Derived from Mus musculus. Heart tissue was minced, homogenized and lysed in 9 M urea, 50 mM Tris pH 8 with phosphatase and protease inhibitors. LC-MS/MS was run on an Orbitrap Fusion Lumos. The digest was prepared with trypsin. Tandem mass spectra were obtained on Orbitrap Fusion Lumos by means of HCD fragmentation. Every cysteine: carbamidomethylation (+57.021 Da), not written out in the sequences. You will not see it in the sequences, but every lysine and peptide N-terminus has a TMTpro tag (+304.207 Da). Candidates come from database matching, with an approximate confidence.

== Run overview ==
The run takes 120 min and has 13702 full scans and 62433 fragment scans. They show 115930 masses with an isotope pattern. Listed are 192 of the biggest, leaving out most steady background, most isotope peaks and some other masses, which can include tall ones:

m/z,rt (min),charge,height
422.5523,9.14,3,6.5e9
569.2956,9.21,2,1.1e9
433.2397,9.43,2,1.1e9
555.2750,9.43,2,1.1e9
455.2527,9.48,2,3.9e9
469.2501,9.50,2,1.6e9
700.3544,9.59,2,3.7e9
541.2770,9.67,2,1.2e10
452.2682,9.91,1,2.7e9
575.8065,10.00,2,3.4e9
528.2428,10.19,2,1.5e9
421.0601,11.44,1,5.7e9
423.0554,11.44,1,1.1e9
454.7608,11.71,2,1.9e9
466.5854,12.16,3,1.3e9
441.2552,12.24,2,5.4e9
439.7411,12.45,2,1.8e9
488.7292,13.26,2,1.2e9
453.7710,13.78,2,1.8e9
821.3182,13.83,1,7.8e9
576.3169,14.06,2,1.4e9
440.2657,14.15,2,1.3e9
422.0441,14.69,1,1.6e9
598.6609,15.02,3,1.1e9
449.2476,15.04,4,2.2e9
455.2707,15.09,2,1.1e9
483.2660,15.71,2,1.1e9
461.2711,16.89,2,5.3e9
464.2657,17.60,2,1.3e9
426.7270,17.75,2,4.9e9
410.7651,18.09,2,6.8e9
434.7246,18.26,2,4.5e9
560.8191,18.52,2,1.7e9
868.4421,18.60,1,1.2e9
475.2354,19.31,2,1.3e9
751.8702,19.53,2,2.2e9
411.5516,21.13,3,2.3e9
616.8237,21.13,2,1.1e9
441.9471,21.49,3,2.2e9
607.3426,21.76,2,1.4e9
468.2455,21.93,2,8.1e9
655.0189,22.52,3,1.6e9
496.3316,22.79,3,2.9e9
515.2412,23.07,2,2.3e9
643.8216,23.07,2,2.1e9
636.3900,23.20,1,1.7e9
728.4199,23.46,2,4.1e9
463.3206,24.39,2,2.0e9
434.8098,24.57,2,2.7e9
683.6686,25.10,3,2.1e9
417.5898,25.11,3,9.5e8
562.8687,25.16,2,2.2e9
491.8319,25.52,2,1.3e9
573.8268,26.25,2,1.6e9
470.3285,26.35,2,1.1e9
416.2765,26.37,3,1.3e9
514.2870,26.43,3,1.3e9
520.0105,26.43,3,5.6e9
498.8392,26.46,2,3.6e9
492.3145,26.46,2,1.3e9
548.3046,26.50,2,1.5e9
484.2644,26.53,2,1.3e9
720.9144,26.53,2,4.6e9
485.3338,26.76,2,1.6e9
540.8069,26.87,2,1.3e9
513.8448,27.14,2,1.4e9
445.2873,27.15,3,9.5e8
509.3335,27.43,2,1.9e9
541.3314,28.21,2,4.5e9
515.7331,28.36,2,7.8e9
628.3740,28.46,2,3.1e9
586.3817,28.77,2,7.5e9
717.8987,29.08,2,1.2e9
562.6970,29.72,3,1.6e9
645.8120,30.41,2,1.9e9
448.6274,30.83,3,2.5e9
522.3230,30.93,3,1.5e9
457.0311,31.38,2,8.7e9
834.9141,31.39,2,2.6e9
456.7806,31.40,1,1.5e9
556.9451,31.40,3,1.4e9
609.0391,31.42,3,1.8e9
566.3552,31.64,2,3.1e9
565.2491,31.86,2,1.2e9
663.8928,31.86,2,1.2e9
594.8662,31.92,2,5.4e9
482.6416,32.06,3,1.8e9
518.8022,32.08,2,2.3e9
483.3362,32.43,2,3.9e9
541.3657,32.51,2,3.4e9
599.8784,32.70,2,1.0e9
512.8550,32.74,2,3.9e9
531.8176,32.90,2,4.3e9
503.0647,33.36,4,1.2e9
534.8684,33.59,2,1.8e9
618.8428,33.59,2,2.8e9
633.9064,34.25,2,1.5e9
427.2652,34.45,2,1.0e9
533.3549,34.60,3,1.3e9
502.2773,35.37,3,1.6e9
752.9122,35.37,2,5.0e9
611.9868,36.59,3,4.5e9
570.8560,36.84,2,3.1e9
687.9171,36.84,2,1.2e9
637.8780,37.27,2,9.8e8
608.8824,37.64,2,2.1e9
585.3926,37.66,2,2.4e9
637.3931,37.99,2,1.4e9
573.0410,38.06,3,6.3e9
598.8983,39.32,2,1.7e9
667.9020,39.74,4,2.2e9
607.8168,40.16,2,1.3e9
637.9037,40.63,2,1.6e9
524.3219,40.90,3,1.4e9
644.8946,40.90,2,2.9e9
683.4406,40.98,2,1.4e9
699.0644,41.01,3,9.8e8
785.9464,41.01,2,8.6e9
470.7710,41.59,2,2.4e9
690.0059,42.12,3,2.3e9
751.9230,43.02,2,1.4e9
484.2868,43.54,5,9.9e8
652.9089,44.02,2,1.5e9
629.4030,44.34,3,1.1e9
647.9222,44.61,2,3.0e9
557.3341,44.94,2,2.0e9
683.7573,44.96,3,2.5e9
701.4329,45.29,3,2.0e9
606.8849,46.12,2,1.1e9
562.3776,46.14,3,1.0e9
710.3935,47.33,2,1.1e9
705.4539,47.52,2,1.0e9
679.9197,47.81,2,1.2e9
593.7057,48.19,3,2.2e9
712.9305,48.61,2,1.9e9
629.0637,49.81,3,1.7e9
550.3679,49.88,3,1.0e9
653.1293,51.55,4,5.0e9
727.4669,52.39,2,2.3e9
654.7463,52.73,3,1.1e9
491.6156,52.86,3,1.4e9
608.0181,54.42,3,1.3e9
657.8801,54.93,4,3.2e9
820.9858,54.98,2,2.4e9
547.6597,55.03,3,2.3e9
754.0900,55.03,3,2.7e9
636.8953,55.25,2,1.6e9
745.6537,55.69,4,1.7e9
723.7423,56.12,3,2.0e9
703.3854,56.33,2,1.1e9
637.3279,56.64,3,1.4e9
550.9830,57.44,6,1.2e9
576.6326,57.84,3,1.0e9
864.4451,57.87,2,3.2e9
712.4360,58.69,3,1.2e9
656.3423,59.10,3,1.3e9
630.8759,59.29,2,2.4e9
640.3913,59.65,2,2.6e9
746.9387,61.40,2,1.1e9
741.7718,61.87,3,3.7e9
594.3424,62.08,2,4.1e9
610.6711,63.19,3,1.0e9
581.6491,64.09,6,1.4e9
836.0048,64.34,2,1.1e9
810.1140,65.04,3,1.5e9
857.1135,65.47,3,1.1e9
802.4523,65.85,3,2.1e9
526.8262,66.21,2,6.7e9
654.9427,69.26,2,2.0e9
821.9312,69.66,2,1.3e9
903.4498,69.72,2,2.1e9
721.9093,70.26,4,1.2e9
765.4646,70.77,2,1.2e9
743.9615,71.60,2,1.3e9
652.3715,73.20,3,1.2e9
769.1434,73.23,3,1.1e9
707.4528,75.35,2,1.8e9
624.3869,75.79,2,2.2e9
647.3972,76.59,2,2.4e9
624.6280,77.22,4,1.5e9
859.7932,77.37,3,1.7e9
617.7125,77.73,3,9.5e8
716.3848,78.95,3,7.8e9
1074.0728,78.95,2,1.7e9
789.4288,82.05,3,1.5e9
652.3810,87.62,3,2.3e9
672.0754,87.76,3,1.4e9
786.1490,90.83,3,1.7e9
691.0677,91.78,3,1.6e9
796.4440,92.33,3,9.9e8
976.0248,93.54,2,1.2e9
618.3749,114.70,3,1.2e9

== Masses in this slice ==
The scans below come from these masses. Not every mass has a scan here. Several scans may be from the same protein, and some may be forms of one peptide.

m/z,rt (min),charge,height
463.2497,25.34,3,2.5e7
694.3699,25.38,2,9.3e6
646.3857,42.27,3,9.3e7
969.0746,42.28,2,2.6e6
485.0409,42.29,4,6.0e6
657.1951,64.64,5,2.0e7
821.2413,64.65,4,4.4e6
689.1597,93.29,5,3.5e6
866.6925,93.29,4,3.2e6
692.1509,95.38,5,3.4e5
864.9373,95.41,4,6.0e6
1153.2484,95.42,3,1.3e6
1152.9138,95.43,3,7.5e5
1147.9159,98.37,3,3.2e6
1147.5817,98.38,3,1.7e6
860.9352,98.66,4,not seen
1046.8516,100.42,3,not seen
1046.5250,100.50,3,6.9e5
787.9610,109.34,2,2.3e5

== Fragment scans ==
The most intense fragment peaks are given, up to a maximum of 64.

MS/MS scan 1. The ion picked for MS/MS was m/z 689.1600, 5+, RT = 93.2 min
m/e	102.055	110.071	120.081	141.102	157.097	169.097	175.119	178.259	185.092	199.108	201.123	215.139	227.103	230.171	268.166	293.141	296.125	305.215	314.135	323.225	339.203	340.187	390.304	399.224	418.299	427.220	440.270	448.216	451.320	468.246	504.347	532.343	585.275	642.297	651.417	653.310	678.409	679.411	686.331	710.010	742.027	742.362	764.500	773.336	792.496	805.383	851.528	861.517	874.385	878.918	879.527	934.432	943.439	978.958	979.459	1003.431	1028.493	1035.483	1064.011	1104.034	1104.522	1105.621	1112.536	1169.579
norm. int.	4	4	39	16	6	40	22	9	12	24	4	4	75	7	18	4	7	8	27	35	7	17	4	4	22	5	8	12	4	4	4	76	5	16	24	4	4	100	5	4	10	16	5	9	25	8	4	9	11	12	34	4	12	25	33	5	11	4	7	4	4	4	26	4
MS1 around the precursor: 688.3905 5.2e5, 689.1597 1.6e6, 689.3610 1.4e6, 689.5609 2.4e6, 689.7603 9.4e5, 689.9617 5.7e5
Rank 1: FRLNFLSPELPAVAEFSTNETMGHSADR as its M+1 isotope [70%]; FRLNFLSPELPAVAEFSTN[+0.9840]ETMGHSADR [5%]
Peak labels, assuming the first: 175.119 = y1+; 448.216 = y4+; 585.275 = y5+; 293.141 = y5++; 642.297 = y6+; 773.336 = y7+; 874.385 = y8+; 1003.431 = y9+; 102.055 = immonium E; 110.071 = immonium H; 120.081 = immonium F; 305.215 = intact tag

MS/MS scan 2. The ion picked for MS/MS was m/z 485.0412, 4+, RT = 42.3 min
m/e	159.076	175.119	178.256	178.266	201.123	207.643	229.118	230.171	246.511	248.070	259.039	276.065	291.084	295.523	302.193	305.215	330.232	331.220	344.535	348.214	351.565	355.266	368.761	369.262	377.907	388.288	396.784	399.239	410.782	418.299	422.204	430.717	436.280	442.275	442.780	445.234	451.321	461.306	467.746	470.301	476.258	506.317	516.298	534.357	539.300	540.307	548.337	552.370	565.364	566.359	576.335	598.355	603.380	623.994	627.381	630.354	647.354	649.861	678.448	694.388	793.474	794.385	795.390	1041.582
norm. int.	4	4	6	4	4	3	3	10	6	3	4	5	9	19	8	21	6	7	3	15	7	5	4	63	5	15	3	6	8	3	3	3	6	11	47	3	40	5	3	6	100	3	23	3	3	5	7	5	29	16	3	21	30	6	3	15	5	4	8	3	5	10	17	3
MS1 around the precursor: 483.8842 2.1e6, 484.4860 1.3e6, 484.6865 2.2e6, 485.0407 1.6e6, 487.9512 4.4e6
Rank 1: KM[+15.9949]M[+15.9949]LDLNK [99%]
Peak labels: 451.321 = y1+; 565.364 = y2+; 678.448 = y3+; 793.474 = y4+; 369.262 = b1++; 442.780 = b2++; 516.298 = b3++; 630.354 = b5++; 548.337 = y2-NH3+; 305.215 = intact tag

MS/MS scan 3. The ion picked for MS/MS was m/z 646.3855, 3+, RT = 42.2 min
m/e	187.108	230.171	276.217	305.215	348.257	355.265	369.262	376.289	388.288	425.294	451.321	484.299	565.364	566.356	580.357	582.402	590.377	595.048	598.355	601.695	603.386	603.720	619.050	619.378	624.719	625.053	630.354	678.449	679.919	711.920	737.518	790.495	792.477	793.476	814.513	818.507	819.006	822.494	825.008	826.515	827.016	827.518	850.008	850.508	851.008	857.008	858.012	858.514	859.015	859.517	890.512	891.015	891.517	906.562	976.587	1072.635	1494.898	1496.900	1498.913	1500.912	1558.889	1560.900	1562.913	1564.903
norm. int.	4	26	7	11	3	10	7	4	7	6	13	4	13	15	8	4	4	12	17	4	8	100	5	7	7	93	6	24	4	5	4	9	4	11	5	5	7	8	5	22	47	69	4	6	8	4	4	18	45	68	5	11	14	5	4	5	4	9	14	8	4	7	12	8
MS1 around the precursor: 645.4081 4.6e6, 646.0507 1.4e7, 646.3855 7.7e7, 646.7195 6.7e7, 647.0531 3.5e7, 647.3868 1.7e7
The same neutral mass as scan 2, in a different charge state and at about the same time. The peaks in common include scan 2's b1++, b5++, y1+, y2+, y3+ and y4+.
Rank 1: KM[+15.9949]M[+15.9949]LDLNK [90%]
Peak labels: 451.321 = y1+; 565.364 = y2+; 678.449 = y3+; 793.476 = y4+; 906.562 = y5+; 737.518 = b1+; 369.262 = b1++; 630.354 = b5++; 625.053 = parent-CH4SO+++; 305.215 = intact tag

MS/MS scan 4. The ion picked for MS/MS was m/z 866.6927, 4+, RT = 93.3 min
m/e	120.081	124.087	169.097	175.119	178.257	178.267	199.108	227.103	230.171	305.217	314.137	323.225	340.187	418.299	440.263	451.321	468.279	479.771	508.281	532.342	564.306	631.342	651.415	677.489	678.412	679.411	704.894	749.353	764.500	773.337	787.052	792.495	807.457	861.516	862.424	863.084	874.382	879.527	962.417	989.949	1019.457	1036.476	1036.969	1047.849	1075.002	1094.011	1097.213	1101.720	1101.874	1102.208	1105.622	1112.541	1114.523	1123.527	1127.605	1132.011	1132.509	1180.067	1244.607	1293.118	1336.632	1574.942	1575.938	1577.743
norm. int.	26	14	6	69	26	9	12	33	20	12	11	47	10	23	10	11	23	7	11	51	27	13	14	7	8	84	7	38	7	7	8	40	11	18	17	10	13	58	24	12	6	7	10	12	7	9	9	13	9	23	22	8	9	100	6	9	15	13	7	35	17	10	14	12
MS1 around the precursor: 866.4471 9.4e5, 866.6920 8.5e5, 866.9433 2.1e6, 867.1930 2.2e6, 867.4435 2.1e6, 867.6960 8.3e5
Rank 1: LNFLSPELPAVAEFSTNETMGHSADRLAAA [90%]
Peak labels: 989.949 = y19++; 1075.002 = y21++; 1123.527 = y22++; 749.353 = y22+++; 1180.067 = y23++; 787.052 = y23+++; 1293.118 = y25++; 862.424 = y25+++; 1336.632 = y26++; 418.299 = b1+; 532.342 = b2+; 679.411 = b3+; 792.495 = b4+; 879.527 = b5+; 1105.622 = b7+; 1114.523 = y22-H2O++; 861.516 = b5-H2O+; 651.415 = a3+; 764.500 = a4+; 169.097 = int(PA); 199.108 = int(PE-CO); 227.103 = int(PE); 314.137 = int(SPE); 340.187 = int(PEL); 508.281 = int(PELPA); 120.081 = immonium F; 305.217 = intact tag

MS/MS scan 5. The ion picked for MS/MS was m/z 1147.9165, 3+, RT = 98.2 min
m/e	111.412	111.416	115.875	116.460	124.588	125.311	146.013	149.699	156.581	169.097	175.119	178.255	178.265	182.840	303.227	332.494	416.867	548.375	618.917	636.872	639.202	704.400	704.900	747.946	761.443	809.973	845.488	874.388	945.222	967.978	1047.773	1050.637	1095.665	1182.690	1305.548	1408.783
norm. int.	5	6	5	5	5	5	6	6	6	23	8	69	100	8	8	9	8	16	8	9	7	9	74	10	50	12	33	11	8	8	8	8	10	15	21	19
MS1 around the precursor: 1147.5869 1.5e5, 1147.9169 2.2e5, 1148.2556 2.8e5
Rank 1: FRLNFLSPELPAVAEFSTNETMGHSADR as its M+1 isotope [90%]
Peak labels: 175.119 = y1+; 874.388 = y8+; 1305.548 = y12+; 1095.665 = b6+; 1182.690 = b7+; 1408.783 = b9+; 704.900 = b9++; 761.443 = b10++; 809.973 = b11++; 845.488 = b12++; 169.097 = int(PA)

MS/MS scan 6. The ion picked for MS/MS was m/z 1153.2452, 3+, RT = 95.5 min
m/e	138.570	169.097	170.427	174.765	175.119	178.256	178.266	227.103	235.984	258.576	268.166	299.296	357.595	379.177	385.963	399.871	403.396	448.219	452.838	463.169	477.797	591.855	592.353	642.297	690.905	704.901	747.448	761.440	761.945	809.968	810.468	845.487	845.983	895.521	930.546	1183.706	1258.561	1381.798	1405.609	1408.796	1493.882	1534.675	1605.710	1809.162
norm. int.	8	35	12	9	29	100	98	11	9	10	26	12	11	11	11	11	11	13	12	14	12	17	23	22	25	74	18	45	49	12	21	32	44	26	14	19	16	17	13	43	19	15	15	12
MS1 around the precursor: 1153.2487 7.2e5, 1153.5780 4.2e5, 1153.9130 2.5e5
Rank 1: FRLNFLSPELPAVAEFSTNETM[+15.9949]GHSADR as its M+1 isotope [80%]; FRLNFLSPELPAVAEFSTN[+0.9840]ETM[+15.9949]GHSADR [5%]
Peak labels, assuming the first: 175.119 = y1+; 448.219 = y4+; 642.297 = y6+; 591.855 = b7++; 1408.796 = b9+; 704.901 = b9++; 761.440 = b10++; 809.968 = b11++; 845.487 = b12++; 930.546 = b14++; 268.166 = int(PAV); 592.353 = b7++ M+1; 761.945 = b10++ M+1; 810.468 = b11++ M+1; 845.983 = b12++ M+1

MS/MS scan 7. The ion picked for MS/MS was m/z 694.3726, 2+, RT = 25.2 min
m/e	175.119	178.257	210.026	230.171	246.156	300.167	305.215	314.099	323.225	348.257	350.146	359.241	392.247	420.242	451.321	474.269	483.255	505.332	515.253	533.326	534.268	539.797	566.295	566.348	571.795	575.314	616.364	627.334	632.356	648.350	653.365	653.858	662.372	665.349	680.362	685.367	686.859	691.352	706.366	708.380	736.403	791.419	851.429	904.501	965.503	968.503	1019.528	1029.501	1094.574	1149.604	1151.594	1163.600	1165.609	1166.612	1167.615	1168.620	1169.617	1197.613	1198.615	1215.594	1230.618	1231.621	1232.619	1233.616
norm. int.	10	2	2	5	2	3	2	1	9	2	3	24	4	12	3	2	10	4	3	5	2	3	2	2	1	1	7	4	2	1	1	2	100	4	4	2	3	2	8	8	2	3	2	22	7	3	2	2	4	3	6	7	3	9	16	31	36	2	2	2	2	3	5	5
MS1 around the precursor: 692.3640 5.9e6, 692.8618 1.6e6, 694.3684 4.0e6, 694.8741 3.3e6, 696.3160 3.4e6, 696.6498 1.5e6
Rank 1: DLM[+15.9949]PHDLAR [99%]
Peak labels: 175.119 = y1+; 246.156 = y2+; 359.241 = y3+; 474.269 = y4+; 708.380 = y6+; 968.503 = y8+; 420.242 = b1+; 533.326 = b2+; 680.362 = b3+; 1029.501 = b6+; 515.253 = b6++; 571.795 = b7++; 691.352 = y6-NH3+; 791.419 = y7-CH4SO+; 904.501 = y8-CH4SO+; 616.364 = b3-CH4SO+; 965.503 = b6-CH4SO+; 392.247 = a1+; 505.332 = a2+; 662.372 = parent-CH4SO++; 685.367 = parent-H2O++; 350.146 = int(PHD); 534.268 = int(PHDLA); 305.215 = intact tag

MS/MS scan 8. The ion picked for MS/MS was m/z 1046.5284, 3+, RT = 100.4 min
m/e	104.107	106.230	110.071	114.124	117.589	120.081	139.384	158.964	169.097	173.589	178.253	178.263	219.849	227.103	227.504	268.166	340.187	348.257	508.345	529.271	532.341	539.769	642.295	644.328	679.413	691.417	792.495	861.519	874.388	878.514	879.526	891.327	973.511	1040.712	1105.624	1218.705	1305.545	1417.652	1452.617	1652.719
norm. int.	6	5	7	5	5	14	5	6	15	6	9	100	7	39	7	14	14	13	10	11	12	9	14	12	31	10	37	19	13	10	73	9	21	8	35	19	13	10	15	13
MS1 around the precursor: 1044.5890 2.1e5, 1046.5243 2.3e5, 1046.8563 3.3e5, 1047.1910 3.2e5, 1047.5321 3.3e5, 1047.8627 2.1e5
Compared with scan 4, this peptide measures about 326.18 Da lighter. Recurring here: scan 4's b2+, b3+, b4+, b5+ and b7+.
Rank 1: LNFLSPELPAVAEFSTNETMGHSADR [90%]
Peak labels: 642.295 = y6+; 874.388 = y8+; 1305.545 = y12+; 1452.617 = y13+; 532.341 = b2+; 679.413 = b3+; 792.495 = b4+; 879.526 = b5+; 1105.624 = b7+; 1218.705 = b8+; 861.519 = b5-H2O+; 169.097 = int(PA); 227.103 = int(PE); 268.166 = int(PAV); 340.187 = int(PEL); 110.071 = immonium H; 120.081 = immonium F

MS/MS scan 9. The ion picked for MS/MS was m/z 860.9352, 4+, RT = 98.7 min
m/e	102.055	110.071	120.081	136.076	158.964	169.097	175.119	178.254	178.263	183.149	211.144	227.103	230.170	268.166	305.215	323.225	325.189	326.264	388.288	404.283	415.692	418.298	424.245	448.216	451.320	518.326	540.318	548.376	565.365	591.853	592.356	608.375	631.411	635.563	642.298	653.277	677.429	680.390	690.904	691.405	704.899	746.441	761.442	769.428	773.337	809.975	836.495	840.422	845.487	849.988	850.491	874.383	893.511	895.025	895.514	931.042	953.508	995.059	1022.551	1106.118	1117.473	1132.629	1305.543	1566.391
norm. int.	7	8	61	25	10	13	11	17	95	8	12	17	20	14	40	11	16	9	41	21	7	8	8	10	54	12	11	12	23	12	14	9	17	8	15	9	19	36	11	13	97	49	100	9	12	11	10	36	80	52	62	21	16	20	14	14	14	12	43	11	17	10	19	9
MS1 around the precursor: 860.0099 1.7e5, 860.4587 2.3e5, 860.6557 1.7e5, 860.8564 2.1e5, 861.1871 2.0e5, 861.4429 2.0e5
Against scan 8, the neutral mass is about 303.15 Da heavier. Shared peaks include scan 8's y6+, y8+ and y12+.
Rank 1: FRLNFLSPELPAVAEFSTNETMGHSADR [99%]
Peak labels: 175.119 = y1+; 448.216 = y4+; 642.298 = y6+; 773.337 = y7+; 874.383 = y8+; 1117.473 = y10+; 1305.543 = y12+; 653.277 = y12++; 608.375 = b2+; 591.853 = b7++; 704.899 = b9++; 761.442 = b10++; 809.975 = b11++; 845.487 = b12++; 895.025 = b13++; 995.059 = b15++; 268.166 = int(PAV); 102.055 = immonium E; 110.071 = immonium H; 120.081 = immonium F; 305.215 = intact tag; 592.356 = b7++ M+1

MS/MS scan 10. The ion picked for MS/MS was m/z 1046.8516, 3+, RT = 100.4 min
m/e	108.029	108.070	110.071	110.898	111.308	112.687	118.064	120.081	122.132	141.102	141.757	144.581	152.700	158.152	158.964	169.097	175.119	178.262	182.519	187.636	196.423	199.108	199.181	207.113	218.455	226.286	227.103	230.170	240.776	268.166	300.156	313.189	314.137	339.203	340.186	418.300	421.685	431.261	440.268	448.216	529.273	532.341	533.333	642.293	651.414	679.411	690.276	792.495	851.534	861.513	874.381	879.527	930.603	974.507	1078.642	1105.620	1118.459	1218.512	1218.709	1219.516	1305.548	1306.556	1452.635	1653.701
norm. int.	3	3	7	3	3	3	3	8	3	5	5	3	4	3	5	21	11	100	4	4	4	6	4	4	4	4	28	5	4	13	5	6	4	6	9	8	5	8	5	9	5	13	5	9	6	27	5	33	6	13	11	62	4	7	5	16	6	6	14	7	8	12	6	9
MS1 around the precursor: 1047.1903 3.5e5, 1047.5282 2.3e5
Compared with scan 8, the neutral mass is about 0.97 Da heavier. Shared peaks include scan 8's b2+, b3+, b4+, b5+, b7+, b8+, y6+ and y8+.
Rank 1: LNFLSPELPAVAEFSTN[+0.9840]ETMGHSADR [60%]; LNFLSPELPAVAEFSTNETMGHSADR as its M+1 isotope [5%]
Peak labels, assuming the first: 175.119 = y1+; 448.216 = y4+; 642.293 = y6+; 874.381 = y8+; 1118.459 = y10+; 1219.516 = y11+; 1306.556 = y12+; 1653.701 = y15+; 418.300 = b1+; 532.341 = b2+; 679.411 = b3+; 792.495 = b4+; 879.527 = b5+; 1105.620 = b7+; 1218.709 = b8+; 861.513 = b5-H2O+; 651.414 = a3+; 851.534 = a5+; 141.102 = int(PA-CO); 169.097 = int(PA); 199.108 = int(PE-CO); 227.103 = int(PE); 268.166 = int(PAV); 300.156 = int(VAE); 314.137 = int(SPE); 339.203 = int(PAVA); 340.186 = int(PEL); 110.071 = immonium H; 120.081 = immonium F

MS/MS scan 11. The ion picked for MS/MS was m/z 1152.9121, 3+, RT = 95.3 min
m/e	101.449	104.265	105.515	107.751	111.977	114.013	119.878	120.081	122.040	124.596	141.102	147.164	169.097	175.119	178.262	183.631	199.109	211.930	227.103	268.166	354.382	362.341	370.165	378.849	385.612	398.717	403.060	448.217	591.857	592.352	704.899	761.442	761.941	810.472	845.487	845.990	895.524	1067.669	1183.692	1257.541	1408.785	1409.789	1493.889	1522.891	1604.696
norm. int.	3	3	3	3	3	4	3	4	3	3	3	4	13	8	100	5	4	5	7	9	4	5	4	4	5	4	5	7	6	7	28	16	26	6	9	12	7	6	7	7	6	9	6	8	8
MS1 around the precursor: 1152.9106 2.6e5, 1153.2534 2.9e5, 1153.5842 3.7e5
Against scan 9, the neutral mass is about 16.00 Da heavier. The peaks in common include that scan's b7++, b9++, b10++, b12++, y1+ and y4+.
Rank 1: FRLNFLSPELPAVAEFSTNETM[+15.9949]GHSADR [60%]
Peak labels: 175.119 = y1+; 448.217 = y4+; 591.857 = b7++; 1408.785 = b9+; 704.899 = b9++; 761.442 = b10++; 845.487 = b12++; 1257.541 = y12-CH4SO+; 1604.696 = y15-CH4SO+; 268.166 = int(PAV); 120.081 = immonium F; 761.941 = b10++ M+1; 845.990 = b12++ M+1; 1409.789 = b9+ M+1

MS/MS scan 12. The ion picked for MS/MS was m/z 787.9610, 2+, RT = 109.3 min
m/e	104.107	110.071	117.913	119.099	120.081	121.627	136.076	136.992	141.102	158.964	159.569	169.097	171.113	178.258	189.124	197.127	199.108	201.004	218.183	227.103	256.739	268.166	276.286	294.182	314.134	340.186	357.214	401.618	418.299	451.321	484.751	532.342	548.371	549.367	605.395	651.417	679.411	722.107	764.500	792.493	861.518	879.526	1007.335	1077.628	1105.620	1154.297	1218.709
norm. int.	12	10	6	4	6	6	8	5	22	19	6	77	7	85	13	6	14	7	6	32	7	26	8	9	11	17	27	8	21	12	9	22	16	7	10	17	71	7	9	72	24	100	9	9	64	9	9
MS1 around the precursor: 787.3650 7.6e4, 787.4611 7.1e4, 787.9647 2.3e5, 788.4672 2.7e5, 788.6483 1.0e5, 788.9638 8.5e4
Relative to scan 8, the neutral mass is about 1562.66 Da lighter. The peaks in common include that scan's b2+, b3+, b4+, b5+, b7+ and b8+.
Rank 1: LNFLSPELPAVA [99%]
Peak labels: 189.124 = y2+; 357.214 = y4+; 418.299 = b1+; 532.342 = b2+; 679.411 = b3+; 792.493 = b4+; 879.526 = b5+; 1105.620 = b7+; 1218.709 = b8+; 171.113 = y2-H2O+; 861.518 = b5-H2O+; 651.417 = a3+; 764.500 = a4+; 1077.628 = a7+; 141.102 = int(PA-CO); 169.097 = int(PA); 199.108 = int(PE-CO); 227.103 = int(PE); 268.166 = int(PAV); 314.134 = int(SPE); 340.186 = int(PEL); 120.081 = immonium F

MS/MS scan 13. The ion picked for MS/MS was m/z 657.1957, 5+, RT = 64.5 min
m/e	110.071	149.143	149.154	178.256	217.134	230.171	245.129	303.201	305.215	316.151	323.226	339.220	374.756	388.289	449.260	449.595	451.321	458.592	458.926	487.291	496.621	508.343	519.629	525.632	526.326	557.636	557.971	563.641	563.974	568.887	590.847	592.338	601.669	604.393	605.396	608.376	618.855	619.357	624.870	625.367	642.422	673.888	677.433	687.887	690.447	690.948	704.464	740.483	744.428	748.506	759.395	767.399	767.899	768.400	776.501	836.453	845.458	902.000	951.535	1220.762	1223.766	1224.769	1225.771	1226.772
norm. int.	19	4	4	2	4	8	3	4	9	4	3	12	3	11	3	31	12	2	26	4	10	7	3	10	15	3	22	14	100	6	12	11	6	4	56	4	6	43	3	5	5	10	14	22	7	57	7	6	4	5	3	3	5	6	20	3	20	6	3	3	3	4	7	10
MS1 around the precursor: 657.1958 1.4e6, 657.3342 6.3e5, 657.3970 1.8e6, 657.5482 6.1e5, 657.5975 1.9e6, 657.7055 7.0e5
Rank 1: KAQDEGHLSDIVPFKVPGK [99%]
Peak labels: 451.321 = y1+; 508.343 = y2+; 605.396 = y3+; 303.201 = y3++; 704.464 = y4+; 568.887 = y5++; 642.422 = y6++; 690.948 = y7++; 740.483 = y8++; 526.326 = b4++; 590.847 = b5++; 619.357 = b6++; 687.887 = b7++; 458.926 = b7+++; 744.428 = b8++; 496.621 = b8+++; 525.632 = b9+++; 845.458 = b10++; 563.974 = b10+++; 902.000 = b11++; 601.669 = b11+++; 951.535 = b12++; 836.453 = b10-H2O++; 217.134 = int(PF-CO); 245.129 = int(PF); 316.151 = int(LSD); 677.433 = int(PFK); 776.501 = int(VPFK); 110.071 = immonium H; 305.215 = intact tag

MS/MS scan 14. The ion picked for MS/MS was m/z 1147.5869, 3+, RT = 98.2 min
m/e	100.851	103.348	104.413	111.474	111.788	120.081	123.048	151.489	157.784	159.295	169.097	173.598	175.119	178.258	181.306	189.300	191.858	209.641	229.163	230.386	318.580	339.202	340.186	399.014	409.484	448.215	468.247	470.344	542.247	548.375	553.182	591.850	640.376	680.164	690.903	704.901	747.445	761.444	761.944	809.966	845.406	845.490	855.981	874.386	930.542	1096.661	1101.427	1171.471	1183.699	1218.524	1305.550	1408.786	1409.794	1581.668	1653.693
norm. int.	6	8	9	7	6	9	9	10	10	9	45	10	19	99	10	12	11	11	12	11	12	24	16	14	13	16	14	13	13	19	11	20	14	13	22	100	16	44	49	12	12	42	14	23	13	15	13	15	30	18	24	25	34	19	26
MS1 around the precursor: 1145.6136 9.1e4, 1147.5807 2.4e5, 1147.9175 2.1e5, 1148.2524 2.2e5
The same neutral mass as scan 9, at another charge and at about the same time. The peaks in common include scan 9's b9++, b10++, b11++, b12++, y1+, y4+, y8+ and y12+.
Rank 1: FRLNFLSPELPAVAEFSTNETMGHSADR [90%]
Peak labels: 175.119 = y1+; 448.215 = y4+; 874.386 = y8+; 1218.524 = y11+; 1305.550 = y12+; 1581.668 = y14+; 591.850 = b7++; 640.376 = b8++; 1408.786 = b9+; 704.901 = b9++; 761.444 = b10++; 809.966 = b11++; 845.490 = b12++; 930.542 = b14++; 339.202 = int(PAVA); 340.186 = int(PEL); 468.247 = int(PAVAE); 120.081 = immonium F; 761.944 = b10++ M+1; 1409.794 = b9+ M+1

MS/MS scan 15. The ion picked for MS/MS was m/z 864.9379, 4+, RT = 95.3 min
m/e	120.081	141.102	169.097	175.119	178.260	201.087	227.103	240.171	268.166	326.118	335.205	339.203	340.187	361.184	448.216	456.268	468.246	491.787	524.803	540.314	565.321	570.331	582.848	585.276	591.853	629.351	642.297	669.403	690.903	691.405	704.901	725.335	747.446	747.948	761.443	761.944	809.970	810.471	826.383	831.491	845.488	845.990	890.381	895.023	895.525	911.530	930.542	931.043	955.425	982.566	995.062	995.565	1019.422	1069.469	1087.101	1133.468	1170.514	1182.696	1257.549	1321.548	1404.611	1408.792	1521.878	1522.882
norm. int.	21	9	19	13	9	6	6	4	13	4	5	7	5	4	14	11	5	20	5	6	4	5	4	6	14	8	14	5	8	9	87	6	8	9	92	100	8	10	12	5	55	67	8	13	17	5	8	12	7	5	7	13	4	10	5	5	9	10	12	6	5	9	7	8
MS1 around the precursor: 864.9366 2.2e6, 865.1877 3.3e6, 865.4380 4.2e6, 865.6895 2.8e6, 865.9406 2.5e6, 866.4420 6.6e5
Compared with scan 14, the neutral mass is about 15.98 Da heavier. Recurring here: that scan's b9+, b9++, b10++, b11++, b12++, b14++, y1+ and y4+. Shifted by that mass: scan 14's y8+ to 890.381, y12+ to 1321.548.
Rank 1: FRLNFLSPELPAVAEFSTNETM[+15.9949]GHSADR [99%]
Peak labels: 175.119 = y1+; 361.184 = y3+; 448.216 = y4+; 585.276 = y5+; 642.297 = y6+; 890.381 = y8+; 1019.422 = y9+; 1133.468 = y10+; 1321.548 = y12+; 1182.696 = b7+; 591.853 = b7++; 1408.792 = b9+; 704.901 = b9++; 1521.878 = b10+; 761.443 = b10++; 809.970 = b11++; 845.488 = b12++; 895.023 = b13++; 930.542 = b14++; 995.062 = b15++; 725.335 = y7-CH4SO+; 826.383 = y8-CH4SO+; 955.425 = y9-CH4SO+; 1069.469 = y10-CH4SO+; 1170.514 = y11-CH4SO+; 1257.549 = y12-CH4SO+; 1404.611 = y13-CH4SO+; 582.848 = b7-H2O++; 141.102 = int(PA-CO); 169.097 = int(PA); 201.087 = int(AE); 227.103 = int(PE); 268.166 = int(PAV); 339.203 = int(PAVA); 340.187 = int(PEL); 468.246 = int(PAVAE); 120.081 = immonium F; 761.944 = b10++ M+1; 810.471 = b11++ M+1; 845.990 = b12++ M+1; 895.525 = b13++ M+1; 931.043 = b14++ M+1; 995.565 = b15++ M+1; 1522.882 = b10+ M+1

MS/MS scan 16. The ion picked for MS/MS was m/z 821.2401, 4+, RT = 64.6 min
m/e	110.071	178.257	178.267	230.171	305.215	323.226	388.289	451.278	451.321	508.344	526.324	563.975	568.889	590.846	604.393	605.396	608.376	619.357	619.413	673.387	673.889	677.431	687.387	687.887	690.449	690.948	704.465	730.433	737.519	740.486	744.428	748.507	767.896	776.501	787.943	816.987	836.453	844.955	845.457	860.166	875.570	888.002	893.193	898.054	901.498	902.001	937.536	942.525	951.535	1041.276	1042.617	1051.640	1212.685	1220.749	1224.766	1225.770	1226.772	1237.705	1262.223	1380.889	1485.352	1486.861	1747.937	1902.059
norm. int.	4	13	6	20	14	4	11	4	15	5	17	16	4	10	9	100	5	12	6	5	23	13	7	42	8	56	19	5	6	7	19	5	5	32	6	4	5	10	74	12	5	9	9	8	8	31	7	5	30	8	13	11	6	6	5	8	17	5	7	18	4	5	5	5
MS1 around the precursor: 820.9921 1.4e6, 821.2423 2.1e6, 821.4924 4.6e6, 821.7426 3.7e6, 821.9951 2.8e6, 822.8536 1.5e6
The same neutral mass as scan 13, at another charge and at about the same time. Shared peaks include that scan's b12++, y1+, y2+, y3+, y4+, y5++, y7++ and y8++.
Rank 1: KAQDEGHLSDIVPFKVPGK [99%]
Peak labels: 451.321 = y1+; 508.344 = y2+; 605.396 = y3+; 704.465 = y4+; 568.889 = y5++; 1380.889 = y7+; 690.948 = y7++; 740.486 = y8++; 898.054 = y11++; 737.519 = b1+; 1051.640 = b4+; 526.324 = b4++; 590.846 = b5++; 1237.705 = b6+; 619.357 = b6++; 687.887 = b7++; 744.428 = b8++; 787.943 = b9++; 845.457 = b10++; 563.975 = b10+++; 902.001 = b11++; 1902.059 = b12+; 951.535 = b12++; 860.166 = b15+++; 893.193 = b16+++; 836.453 = b10-H2O++; 942.525 = b12-H2O++; 816.987 = parent-NH3++++; 677.431 = int(PFK); 776.501 = int(VPFK); 110.071 = immonium H; 305.215 = intact tag

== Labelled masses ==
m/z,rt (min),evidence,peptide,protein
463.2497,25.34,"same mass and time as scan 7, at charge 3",DLM[+15.9949]PHDLAR,Hadhb
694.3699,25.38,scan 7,DLM[+15.9949]PHDLAR,Hadhb
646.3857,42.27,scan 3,KM[+15.9949]M[+15.9949]LDLNK,Hadhb
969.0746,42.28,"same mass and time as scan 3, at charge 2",KM[+15.9949]M[+15.9949]LDLNK,Hadhb
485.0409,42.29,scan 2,KM[+15.9949]M[+15.9949]LDLNK,Hadhb
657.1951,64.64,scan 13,KAQDEGHLSDIVPFKVPGK,Hadhb
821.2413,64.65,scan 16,KAQDEGHLSDIVPFKVPGK,Hadhb
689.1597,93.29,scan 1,FRLNFLSPELPAVAEFSTNETMGHSADR as its M+1 isotope (uncertain),"Hadhb, if the peptide is right"
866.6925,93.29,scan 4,LNFLSPELPAVAEFSTNETMGHSADRLAAA,Hadhb
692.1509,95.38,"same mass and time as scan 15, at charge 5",FRLNFLSPELPAVAEFSTNETM[+15.9949]GHSADR,Hadhb
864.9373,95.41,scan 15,FRLNFLSPELPAVAEFSTNETM[+15.9949]GHSADR,Hadhb
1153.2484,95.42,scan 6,FRLNFLSPELPAVAEFSTNETM[+15.9949]GHSADR as its M+1 isotope (uncertain),Hadhb
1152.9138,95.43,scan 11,FRLNFLSPELPAVAEFSTNETM[+15.9949]GHSADR (uncertain),"Hadhb, if the peptide is right"
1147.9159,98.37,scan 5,FRLNFLSPELPAVAEFSTNETMGHSADR as its M+1 isotope,Hadhb
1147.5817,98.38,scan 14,FRLNFLSPELPAVAEFSTNETMGHSADR,Hadhb
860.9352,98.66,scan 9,FRLNFLSPELPAVAEFSTNETMGHSADR,Hadhb
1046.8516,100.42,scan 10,LNFLSPELPAVAEFSTN[+0.9840]ETMGHSADR (uncertain),"Hadhb, if the peptide is right"
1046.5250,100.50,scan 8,LNFLSPELPAVAEFSTNETMGHSADR,Hadhb
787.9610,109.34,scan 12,LNFLSPELPAVA,Hadhb

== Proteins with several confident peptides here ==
- Scans 2, 3, 4, 5, 6, 7, 8, 9, 12, 13, 14, 15 and 16: 7 peptides of Trifunctional enzyme subunit beta, mitochondrial (Hadhb, Q99JY0). These scans cover residues 74-82, 182-189, 203-234 and 255-273 of its 475 residues. Scans 1, 10 and 11 may belong here too.